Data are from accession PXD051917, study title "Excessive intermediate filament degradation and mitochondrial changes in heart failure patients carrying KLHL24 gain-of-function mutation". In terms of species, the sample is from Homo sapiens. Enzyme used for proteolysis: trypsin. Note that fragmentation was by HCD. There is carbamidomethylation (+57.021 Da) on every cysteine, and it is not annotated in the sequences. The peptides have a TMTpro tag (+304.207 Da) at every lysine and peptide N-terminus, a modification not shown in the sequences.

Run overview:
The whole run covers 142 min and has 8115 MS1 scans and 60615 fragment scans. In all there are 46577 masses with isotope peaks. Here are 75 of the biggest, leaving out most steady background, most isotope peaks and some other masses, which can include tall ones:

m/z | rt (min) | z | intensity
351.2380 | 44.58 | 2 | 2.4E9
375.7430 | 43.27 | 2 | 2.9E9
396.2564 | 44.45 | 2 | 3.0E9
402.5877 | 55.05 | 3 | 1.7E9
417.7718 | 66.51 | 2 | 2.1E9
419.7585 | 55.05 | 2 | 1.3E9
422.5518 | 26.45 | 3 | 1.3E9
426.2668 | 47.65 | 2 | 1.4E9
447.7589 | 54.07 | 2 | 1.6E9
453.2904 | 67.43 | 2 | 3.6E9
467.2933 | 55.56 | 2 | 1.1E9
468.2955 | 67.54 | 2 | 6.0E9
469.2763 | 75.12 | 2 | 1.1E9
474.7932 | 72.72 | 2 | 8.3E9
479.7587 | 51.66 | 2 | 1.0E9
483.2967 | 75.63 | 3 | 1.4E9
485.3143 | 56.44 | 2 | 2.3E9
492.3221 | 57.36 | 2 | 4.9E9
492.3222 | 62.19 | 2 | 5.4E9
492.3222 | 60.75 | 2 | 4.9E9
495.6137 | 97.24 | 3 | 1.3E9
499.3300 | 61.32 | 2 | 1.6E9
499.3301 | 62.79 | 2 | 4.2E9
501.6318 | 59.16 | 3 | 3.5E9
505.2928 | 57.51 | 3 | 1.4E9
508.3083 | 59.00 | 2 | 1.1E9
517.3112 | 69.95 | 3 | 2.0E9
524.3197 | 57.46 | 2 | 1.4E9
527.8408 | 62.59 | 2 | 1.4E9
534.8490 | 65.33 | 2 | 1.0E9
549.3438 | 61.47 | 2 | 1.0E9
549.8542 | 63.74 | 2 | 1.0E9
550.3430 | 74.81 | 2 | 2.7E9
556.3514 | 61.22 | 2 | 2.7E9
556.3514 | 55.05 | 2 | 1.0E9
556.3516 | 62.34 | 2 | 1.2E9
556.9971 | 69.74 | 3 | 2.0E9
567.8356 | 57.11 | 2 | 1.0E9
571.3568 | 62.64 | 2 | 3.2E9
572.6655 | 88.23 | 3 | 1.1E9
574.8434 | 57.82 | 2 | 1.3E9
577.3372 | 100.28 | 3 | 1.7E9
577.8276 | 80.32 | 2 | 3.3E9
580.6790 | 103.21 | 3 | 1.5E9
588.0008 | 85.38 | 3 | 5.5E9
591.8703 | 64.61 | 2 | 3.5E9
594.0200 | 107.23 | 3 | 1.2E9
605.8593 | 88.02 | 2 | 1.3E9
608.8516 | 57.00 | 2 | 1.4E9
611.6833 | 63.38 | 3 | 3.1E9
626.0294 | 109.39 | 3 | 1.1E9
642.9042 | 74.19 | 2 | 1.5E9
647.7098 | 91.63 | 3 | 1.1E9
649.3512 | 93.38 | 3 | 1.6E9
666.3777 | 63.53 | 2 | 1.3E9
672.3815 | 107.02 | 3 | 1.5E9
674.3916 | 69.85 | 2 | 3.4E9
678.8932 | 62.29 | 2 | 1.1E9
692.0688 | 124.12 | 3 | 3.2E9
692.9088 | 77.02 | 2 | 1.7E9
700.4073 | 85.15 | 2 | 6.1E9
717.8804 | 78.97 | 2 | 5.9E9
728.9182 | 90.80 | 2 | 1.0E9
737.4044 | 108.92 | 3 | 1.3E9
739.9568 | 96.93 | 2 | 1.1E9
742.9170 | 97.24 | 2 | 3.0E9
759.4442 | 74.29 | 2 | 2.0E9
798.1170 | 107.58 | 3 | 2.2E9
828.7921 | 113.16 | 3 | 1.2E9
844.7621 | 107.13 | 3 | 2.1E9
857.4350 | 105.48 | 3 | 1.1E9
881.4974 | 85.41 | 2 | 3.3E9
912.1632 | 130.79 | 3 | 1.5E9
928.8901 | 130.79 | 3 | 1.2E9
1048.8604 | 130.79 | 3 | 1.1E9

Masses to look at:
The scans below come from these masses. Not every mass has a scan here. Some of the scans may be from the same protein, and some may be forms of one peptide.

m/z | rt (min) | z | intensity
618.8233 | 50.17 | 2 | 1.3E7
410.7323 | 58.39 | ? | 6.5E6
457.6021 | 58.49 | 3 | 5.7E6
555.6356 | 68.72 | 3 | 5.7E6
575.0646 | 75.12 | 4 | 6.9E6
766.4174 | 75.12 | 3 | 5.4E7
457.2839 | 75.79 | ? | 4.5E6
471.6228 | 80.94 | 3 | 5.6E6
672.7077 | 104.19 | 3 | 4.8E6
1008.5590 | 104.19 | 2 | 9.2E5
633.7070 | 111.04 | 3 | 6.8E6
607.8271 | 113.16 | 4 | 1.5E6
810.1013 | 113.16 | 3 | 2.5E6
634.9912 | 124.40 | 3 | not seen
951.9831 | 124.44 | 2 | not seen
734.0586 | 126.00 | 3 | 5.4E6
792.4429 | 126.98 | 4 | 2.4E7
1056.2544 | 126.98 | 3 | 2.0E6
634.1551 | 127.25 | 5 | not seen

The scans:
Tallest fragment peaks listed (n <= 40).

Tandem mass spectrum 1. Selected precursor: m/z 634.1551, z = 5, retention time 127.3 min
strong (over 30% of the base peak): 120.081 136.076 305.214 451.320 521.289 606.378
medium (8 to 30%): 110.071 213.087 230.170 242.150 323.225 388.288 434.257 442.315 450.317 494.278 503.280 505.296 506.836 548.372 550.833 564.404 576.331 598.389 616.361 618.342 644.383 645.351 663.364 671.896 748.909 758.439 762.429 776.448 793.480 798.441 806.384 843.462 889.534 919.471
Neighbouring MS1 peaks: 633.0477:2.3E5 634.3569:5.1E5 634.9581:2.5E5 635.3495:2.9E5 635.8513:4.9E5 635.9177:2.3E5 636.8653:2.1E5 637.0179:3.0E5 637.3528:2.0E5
Assignments:
451.32 → y(1)+
442.32 → y(2)++
506.84 → y(3)++
644.38 → y(6)++
434.26 → b(1)+
505.30 → b(2)+
576.33 → b(3)+
663.36 → b(4)+
776.45 → b(5)+
889.53 → b(6)+
645.35 → b(4)-H2O+
758.44 → b(5)-H2O+
136.08 → imm(Y)
305.21 → tag ion
Likeliest peptide: EAASILQELQVETYGSMEKK
Probability correct: 99%
From: 26S proteasome non-ATPase regulatory subunit 12 (PSMD12, O00232)

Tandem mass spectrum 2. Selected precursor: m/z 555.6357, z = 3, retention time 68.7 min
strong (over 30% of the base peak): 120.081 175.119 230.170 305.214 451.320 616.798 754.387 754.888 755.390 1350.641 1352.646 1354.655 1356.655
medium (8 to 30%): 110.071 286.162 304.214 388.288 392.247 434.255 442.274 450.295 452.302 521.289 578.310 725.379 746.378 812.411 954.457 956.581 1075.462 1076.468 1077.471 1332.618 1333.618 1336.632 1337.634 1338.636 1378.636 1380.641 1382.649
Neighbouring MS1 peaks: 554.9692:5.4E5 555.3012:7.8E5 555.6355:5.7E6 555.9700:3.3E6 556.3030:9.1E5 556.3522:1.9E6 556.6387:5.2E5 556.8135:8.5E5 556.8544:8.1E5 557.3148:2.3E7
Assignments:
451.32 → y(1)+
304.21 → y(2)++
392.25 → b(1)+
521.29 → b(2)+
578.31 → b(3)+
725.38 → b(4)+
812.41 → b(5)+
120.08 → imm(F)
305.21 → tag ion
Likeliest peptide: SEGFSMDRK
Probability correct: 90%
From: Hepatoma-derived growth factor-related protein 2 (HDGFL2, Q7Z4V5)

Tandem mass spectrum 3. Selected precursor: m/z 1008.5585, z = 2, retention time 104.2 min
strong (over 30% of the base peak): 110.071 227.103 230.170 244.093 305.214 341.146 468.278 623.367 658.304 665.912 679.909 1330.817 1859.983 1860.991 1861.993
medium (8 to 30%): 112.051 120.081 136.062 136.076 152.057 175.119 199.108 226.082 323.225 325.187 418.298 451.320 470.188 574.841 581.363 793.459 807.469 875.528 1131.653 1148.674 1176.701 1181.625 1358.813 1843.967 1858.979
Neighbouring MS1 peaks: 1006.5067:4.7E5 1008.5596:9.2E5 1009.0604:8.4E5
Assignments:
658.30 → y(6)+
468.28 → b(1)+
581.36 → b(2)+
1148.67 → b(7)+
574.84 → b(7)++
623.37 → b(8)++
1358.81 → b(9)+
679.91 → b(9)++
807.47 → b(4)-NH3+
1131.65 → b(7)-NH3+
1330.82 → a(9)+
325.19 → internal PLN
341.15 → internal PEN
470.19 → internal PENE
136.08 → imm(Y)
305.21 → tag ion
Likeliest peptide: YLSRPLNPLPENEGI
Probability correct: 90%
From: Isoform B of Nucleoporin SEH1 (SEH1L, Q96EE3-1)

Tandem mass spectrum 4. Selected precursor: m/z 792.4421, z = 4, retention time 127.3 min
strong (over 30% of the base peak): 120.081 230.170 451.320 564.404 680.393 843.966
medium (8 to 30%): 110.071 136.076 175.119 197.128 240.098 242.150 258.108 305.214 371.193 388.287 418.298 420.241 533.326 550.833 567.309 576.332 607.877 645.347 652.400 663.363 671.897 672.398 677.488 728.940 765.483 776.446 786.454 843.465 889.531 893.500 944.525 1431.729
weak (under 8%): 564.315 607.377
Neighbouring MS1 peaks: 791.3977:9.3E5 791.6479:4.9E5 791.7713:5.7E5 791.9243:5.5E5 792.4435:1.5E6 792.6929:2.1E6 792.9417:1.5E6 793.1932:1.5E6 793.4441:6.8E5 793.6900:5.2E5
Same neutral mass as scan 1, in a different charge state and at about the same time. The peaks in common include scan 1's b(3)+, b(4)+, b(5)+, b(6)+ and y(1)+.
Assignments:
451.32 → y(1)+
576.33 → b(3)+
663.36 → b(4)+
776.45 → b(5)+
889.53 → b(6)+
645.35 → b(4)-H2O+
371.19 → internal LQE
136.08 → imm(Y)
305.21 → tag ion
Likeliest peptide: EAASILQELQVETYGSMEKK
Probability correct: 90%
From: 26S proteasome non-ATPase regulatory subunit 12 (PSMD12, O00232)

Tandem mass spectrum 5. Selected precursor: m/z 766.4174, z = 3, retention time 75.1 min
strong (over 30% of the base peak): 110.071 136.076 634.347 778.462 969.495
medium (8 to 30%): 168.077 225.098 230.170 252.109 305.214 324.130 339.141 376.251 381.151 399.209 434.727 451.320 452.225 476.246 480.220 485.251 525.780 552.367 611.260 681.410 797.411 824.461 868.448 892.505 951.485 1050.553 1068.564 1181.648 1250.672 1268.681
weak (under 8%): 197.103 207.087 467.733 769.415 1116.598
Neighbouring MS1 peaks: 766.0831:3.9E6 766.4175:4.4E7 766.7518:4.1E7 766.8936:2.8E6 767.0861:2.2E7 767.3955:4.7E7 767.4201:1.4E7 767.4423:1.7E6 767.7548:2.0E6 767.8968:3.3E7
Assignments:
451.32 → y(1)+
552.37 → y(2)+
681.41 → y(3)+
778.46 → y(4)+
892.51 → y(5)+
1116.60 → y(7)+
376.25 → b(1)+
634.35 → b(4)+
797.41 → b(5)+
868.45 → b(6)+
969.50 → b(7)+
1068.56 → b(8)+
1181.65 → b(9)+
1268.68 → b(10)+
951.49 → b(7)-H2O+
1050.55 → b(8)-H2O+
1250.67 → b(10)-H2O+
769.42 → a(5)+
197.10 → internal SH-CO
207.09 → internal SH-H2O
225.10 → internal SH
252.11 → internal HN
339.14 → internal SHN
452.23 → internal ISHN
110.07 → imm(H)
136.08 → imm(Y)
305.21 → tag ion
Likeliest peptide: ASGNYATVISHNPETK
Probability correct: 99%
From: Large ribosomal subunit protein uL2 (RPL8, P62917)

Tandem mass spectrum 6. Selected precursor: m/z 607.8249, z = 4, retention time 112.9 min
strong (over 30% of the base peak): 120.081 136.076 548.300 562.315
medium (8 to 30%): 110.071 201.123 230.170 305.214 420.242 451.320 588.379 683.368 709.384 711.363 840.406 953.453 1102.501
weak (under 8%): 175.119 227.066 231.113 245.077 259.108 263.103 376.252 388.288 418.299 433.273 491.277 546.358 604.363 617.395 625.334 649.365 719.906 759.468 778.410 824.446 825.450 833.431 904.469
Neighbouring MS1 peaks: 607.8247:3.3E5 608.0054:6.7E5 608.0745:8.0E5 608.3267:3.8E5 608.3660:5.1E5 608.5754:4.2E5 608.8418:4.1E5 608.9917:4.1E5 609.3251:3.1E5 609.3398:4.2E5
Assignments:
451.32 → y(1)+
588.38 → y(2)+
625.33 → y(9)++
376.25 → b(1)+
562.32 → b(3)+
709.38 → b(4)+
953.45 → b(6)+
201.12 → internal LS
227.07 → internal ED-H2O
245.08 → internal ED
263.10 → internal DF
110.07 → imm(H)
120.08 → imm(F)
305.21 → tag ion
Likeliest peptide: AADFEDLLSGQGFNAHK
Probability correct: 90%
From: Auxilin (DNAJC6, O75061)

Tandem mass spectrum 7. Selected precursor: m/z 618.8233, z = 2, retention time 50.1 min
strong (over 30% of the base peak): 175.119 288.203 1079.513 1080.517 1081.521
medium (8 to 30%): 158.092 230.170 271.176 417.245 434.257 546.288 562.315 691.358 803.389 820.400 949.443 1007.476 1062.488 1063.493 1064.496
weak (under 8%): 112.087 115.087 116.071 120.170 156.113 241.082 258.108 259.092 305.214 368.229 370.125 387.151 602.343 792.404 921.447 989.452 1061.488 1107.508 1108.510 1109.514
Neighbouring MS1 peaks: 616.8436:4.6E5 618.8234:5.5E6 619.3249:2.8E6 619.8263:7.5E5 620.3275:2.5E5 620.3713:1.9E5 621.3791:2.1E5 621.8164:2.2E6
Assignments:
175.12 → y(1)+
288.20 → y(2)+
417.25 → y(3)+
546.29 → y(4)+
803.39 → y(6)+
434.26 → b(1)+
562.32 → b(2)+
691.36 → b(3)+
820.40 → b(4)+
949.44 → b(5)+
158.09 → y(1)-NH3+
271.18 → y(2)-NH3+
792.40 → a(4)+
921.45 → a(5)+
387.15 → internal QEE
112.09 → imm(R-NH3)
305.21 → tag ion
Likeliest peptide: EQEEELR
Probability correct: 99%
From: Hepatoma-derived growth factor-related protein 2 (HDGFL2, Q7Z4V5) (or a close relative)

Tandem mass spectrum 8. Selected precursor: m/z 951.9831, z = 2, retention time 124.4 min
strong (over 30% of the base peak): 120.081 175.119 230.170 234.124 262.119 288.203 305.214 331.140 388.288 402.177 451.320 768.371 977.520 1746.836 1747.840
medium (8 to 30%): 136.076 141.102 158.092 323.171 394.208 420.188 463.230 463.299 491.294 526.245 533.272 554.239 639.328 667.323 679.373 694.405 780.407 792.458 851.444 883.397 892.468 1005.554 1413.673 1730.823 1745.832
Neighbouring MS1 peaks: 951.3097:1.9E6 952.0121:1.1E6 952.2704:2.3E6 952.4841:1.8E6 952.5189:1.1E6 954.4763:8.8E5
Assignments:
175.12 → y(1)+
288.20 → y(2)+
768.37 → y(6)+
883.40 → y(7)+
491.29 → b(1)+
679.37 → b(3)+
792.46 → b(4)+
158.09 → y(1)-NH3+
463.30 → a(1)+
136.08 → imm(Y)
305.21 → tag ion
Likeliest peptide: WSTLVEDYGMELR
Probability correct: 99%
From: 26S proteasome non-ATPase regulatory subunit 12 (PSMD12, O00232)

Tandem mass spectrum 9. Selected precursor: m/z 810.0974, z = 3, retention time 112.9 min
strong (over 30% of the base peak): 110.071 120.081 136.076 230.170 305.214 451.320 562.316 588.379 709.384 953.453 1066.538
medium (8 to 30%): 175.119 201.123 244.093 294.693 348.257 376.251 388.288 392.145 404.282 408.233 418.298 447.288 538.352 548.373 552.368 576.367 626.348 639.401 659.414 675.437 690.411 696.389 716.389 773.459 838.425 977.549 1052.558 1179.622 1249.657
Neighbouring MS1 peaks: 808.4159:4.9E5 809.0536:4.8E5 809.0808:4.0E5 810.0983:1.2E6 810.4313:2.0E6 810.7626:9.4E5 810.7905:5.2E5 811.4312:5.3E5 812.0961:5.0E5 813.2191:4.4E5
The same neutral mass as scan 6, at another charge and at about the same time. Recurring here: that scan's b(1)+, b(3)+, b(4)+, b(6)+, y(1)+ and y(2)+.
Assignments:
451.32 → y(1)+
588.38 → y(2)+
294.69 → y(2)++
659.41 → y(3)+
773.46 → y(4)+
977.55 → y(6)+
1249.66 → y(9)+
376.25 → b(1)+
447.29 → b(2)+
562.32 → b(3)+
709.38 → b(4)+
838.43 → b(5)+
953.45 → b(6)+
1066.54 → b(7)+
1179.62 → b(8)+
348.26 → a(1)+
201.12 → internal LS
392.15 → internal DFE
110.07 → imm(H)
120.08 → imm(F)
305.21 → tag ion
Likeliest peptide: AADFEDLLSGQGFNAHK
Probability correct: 99%
From: Auxilin (DNAJC6, O75061)

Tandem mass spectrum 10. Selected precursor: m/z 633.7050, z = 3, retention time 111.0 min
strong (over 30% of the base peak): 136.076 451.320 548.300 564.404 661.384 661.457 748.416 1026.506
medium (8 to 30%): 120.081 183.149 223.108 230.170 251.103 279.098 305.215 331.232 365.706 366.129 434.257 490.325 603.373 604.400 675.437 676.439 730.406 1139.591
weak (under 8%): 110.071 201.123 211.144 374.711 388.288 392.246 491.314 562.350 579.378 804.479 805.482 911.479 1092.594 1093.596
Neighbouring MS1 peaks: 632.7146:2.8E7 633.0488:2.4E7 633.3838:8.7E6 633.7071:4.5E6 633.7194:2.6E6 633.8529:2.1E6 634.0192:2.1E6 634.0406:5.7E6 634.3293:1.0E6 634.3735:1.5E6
Assignments:
451.32 → y(1)+
564.40 → y(2)+
661.46 → y(3)+
331.23 → y(3)++
434.26 → b(1)+
548.30 → b(2)+
661.38 → b(3)+
748.42 → b(4)+
911.48 → b(5)+
1026.51 → b(6)+
1139.59 → b(7)+
730.41 → b(4)-H2O+
183.15 → internal PL-CO
201.12 → internal LS
211.14 → internal PL
223.11 → internal SY-CO
251.10 → internal SY
279.10 → internal YD
366.13 → internal SYD
136.08 → imm(Y)
305.22 → tag ion
Likeliest peptide: ENLSYDLVPLK
Probability correct: 99%
From: Heat shock protein 105 kDa (HSPH1, Q92598)

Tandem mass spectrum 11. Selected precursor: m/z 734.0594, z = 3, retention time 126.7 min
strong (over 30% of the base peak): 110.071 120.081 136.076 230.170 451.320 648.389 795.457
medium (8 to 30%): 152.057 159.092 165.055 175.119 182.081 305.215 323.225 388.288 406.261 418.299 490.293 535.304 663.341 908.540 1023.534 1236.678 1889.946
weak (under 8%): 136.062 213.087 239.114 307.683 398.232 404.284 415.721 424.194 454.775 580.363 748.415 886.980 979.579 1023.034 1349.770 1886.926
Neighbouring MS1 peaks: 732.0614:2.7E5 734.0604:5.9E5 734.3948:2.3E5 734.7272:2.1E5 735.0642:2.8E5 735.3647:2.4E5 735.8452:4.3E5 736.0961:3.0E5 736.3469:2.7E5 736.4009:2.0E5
Assignments:
182.08 → y(1)+
406.26 → b(1)+
535.30 → b(2)+
648.39 → b(3)+
795.46 → b(4)+
908.54 → b(5)+
979.58 → b(6)+
1236.68 → b(9)+
1349.77 → b(10)+
886.98 → b(14)++
239.11 → internal HT
424.19 → internal HTGQ
110.07 → imm(H)
120.08 → imm(F)
136.08 → imm(Y)
305.22 → tag ion
Likeliest peptide: TELFIAAEGIHTGQFVY
Probability correct: 99%
From: Large ribosomal subunit protein uL2 (RPL8, P62917)

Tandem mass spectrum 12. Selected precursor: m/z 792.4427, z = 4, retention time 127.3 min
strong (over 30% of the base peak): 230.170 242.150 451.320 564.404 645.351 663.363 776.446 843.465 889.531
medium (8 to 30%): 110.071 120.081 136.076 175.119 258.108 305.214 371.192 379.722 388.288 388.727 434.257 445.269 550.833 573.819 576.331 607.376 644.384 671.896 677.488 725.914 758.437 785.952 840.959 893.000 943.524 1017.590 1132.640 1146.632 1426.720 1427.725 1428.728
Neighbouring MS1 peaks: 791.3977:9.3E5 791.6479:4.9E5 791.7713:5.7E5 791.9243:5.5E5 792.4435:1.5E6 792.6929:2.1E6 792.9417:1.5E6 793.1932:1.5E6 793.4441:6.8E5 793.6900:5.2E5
The same precursor as scan 4 and at about the same time. The peaks in common include scan 4's b(3)+, b(4)+, b(5)+, b(6)+ and y(1)+.
Assignments:
451.32 → y(1)+
644.38 → y(6)++
725.91 → y(7)++
840.96 → y(9)++
434.26 → b(1)+
576.33 → b(3)+
663.36 → b(4)+
776.45 → b(5)+
889.53 → b(6)+
1017.59 → b(7)+
1146.63 → b(8)+
645.35 → b(4)-H2O+
758.44 → b(5)-H2O+
242.15 → internal LQ
258.11 → internal QE
371.19 → internal LQE
136.08 → imm(Y)
305.21 → tag ion
Likeliest peptide: EAASILQELQVETYGSMEKK
Probability correct: 99%
From: 26S proteasome non-ATPase regulatory subunit 12 (PSMD12, O00232)

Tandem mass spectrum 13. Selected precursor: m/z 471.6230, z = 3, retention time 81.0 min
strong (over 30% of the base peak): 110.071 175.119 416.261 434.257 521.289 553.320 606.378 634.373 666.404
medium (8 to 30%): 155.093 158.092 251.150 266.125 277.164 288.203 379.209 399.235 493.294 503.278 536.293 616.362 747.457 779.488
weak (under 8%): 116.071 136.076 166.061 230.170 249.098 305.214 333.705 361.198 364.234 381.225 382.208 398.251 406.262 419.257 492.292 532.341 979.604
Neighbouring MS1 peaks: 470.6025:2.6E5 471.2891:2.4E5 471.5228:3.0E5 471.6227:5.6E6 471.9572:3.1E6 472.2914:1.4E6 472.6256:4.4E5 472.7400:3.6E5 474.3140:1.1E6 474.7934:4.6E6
Assignments:
175.12 → y(1)+
288.20 → y(2)+
416.26 → y(3)+
553.32 → y(4)+
277.16 → y(4)++
666.40 → y(5)+
333.71 → y(5)++
779.49 → y(6)+
979.60 → y(8)+
434.26 → b(1)+
521.29 → b(2)+
634.37 → b(3)+
747.46 → b(4)+
158.09 → y(1)-NH3+
398.25 → y(3)-H2O+
399.24 → y(3)-NH3+
536.29 → y(4)-NH3+
503.28 → b(2)-H2O+
616.36 → b(3)-H2O+
406.26 → a(1)+
493.29 → a(2)+
606.38 → a(3)+
251.15 → internal IH
266.13 → internal HQ
364.23 → internal IIH
379.21 → internal IHQ
492.29 → internal IIHQ
110.07 → imm(H)
305.21 → tag ion
Likeliest peptide: ESIIIHQLR
Probability correct: 99%
From: Isoform 2 of Filamin-A-interacting protein 1 (FILIP1, Q7Z7B0-2)

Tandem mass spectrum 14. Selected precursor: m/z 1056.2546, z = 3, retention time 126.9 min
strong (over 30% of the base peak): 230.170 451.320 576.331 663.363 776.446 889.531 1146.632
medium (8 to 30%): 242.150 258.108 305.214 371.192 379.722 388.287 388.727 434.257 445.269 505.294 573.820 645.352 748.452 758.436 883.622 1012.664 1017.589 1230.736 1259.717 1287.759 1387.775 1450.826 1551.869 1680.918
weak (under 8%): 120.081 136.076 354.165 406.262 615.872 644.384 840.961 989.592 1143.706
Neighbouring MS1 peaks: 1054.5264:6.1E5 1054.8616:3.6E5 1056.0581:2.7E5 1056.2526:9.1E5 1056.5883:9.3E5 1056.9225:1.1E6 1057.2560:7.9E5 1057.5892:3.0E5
Same neutral mass as scan 12, at another charge and at about the same time. The peaks in common include scan 12's b(4)+, b(5)+, b(6)+, b(7)+, b(8)+, y(1)+, y(6)++ and y(9)++.
Assignments:
451.32 → y(1)+
883.62 → y(2)+
1012.66 → y(3)+
1143.71 → y(4)+
1230.74 → y(5)+
615.87 → y(5)++
1287.76 → y(6)+
644.38 → y(6)++
1450.83 → y(7)+
1551.87 → y(8)+
1680.92 → y(9)+
840.96 → y(9)++
434.26 → b(1)+
505.29 → b(2)+
576.33 → b(3)+
663.36 → b(4)+
776.45 → b(5)+
889.53 → b(6)+
1017.59 → b(7)+
1146.63 → b(8)+
1259.72 → b(9)+
1387.78 → b(10)+
645.35 → b(4)-H2O+
758.44 → b(5)-H2O+
406.26 → a(1)+
748.45 → a(5)+
989.59 → a(7)+
242.15 → internal LQ
258.11 → internal QE
371.19 → internal LQE
136.08 → imm(Y)
305.21 → tag ion
Likeliest peptide: EAASILQELQVETYGSMEKK
Probability correct: 99%
From: 26S proteasome non-ATPase regulatory subunit 12 (PSMD12, O00232)

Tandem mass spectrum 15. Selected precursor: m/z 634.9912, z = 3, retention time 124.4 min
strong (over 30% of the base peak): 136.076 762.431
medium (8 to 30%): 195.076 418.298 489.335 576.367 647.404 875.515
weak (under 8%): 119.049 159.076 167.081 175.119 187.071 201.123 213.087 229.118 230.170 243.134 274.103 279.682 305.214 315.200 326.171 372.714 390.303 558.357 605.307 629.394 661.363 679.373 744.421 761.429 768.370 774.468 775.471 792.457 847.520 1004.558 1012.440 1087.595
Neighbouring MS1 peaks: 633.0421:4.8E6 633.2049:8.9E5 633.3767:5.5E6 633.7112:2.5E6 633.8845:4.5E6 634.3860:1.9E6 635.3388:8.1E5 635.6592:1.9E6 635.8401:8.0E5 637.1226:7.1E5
The same neutral mass as scan 8, in a different charge state and at about the same time. Recurring here: scan 8's b(3)+, b(4)+, y(1)+ and y(6)+.
Assignments:
175.12 → y(1)+
605.31 → y(5)+
768.37 → y(6)+
1012.44 → y(8)+
679.37 → b(3)+
792.46 → b(4)+
661.36 → b(3)-H2O+
136.08 → imm(Y)
305.21 → tag ion
Likeliest peptide: WSTLVEDYGMELR
Probability correct: 99%
From: 26S proteasome non-ATPase regulatory subunit 12 (PSMD12, O00232)

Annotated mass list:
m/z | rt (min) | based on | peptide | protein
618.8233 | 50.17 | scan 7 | EQEEELR | HDGFL2 (or a close relative)
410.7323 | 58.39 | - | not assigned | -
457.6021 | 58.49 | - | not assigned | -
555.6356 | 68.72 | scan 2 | SEGFSMDRK | HDGFL2
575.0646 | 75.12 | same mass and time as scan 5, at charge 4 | ASGNYATVISHNPETK | RPL8
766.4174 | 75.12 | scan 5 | ASGNYATVISHNPETK | RPL8
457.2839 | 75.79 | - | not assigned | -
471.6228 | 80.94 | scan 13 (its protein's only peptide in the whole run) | ESIIIHQLR | FILIP1 (rests on one peptide)
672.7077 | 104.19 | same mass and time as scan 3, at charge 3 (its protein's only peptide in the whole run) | YLSRPLNPLPENEGI | SEH1L (rests on one peptide)
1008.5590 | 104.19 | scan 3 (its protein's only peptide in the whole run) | YLSRPLNPLPENEGI | SEH1L (rests on one peptide)
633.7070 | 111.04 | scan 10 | ENLSYDLVPLK | HSPH1
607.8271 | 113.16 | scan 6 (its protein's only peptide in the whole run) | AADFEDLLSGQGFNAHK | DNAJC6 (rests on one peptide)
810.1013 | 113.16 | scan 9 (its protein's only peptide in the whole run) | AADFEDLLSGQGFNAHK | DNAJC6 (rests on one peptide)
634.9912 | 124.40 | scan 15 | WSTLVEDYGMELR | PSMD12
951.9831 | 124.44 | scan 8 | WSTLVEDYGMELR | PSMD12
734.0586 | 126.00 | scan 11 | TELFIAAEGIHTGQFVY | RPL8
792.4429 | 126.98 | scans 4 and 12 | EAASILQELQVETYGSMEKK | PSMD12
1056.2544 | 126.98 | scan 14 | EAASILQELQVETYGSMEKK | PSMD12
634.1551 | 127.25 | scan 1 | EAASILQELQVETYGSMEKK | PSMD12

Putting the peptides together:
- Scans 1, 4, 8, 12, 14 and 15: 2 peptides of 26S proteasome non-ATPase regulatory subunit 12 (PSMD12, O00232). These scans cover residues 161-180 and 317-329 of its 456 residues.
- Scans 2 and 7: 2 peptides of Hepatoma-derived growth factor-related protein 2 (HDGFL2, Q7Z4V5). These scans cover residues 334-340 and 454-462 of its 671 residues. 1 of the peptides could also come from a close relative.
- Scans 5 and 11: 2 peptides of Large ribosomal subunit protein uL2 (RPL8, P62917). These scans cover residues 73-89 and 129-144 of its 257 residues.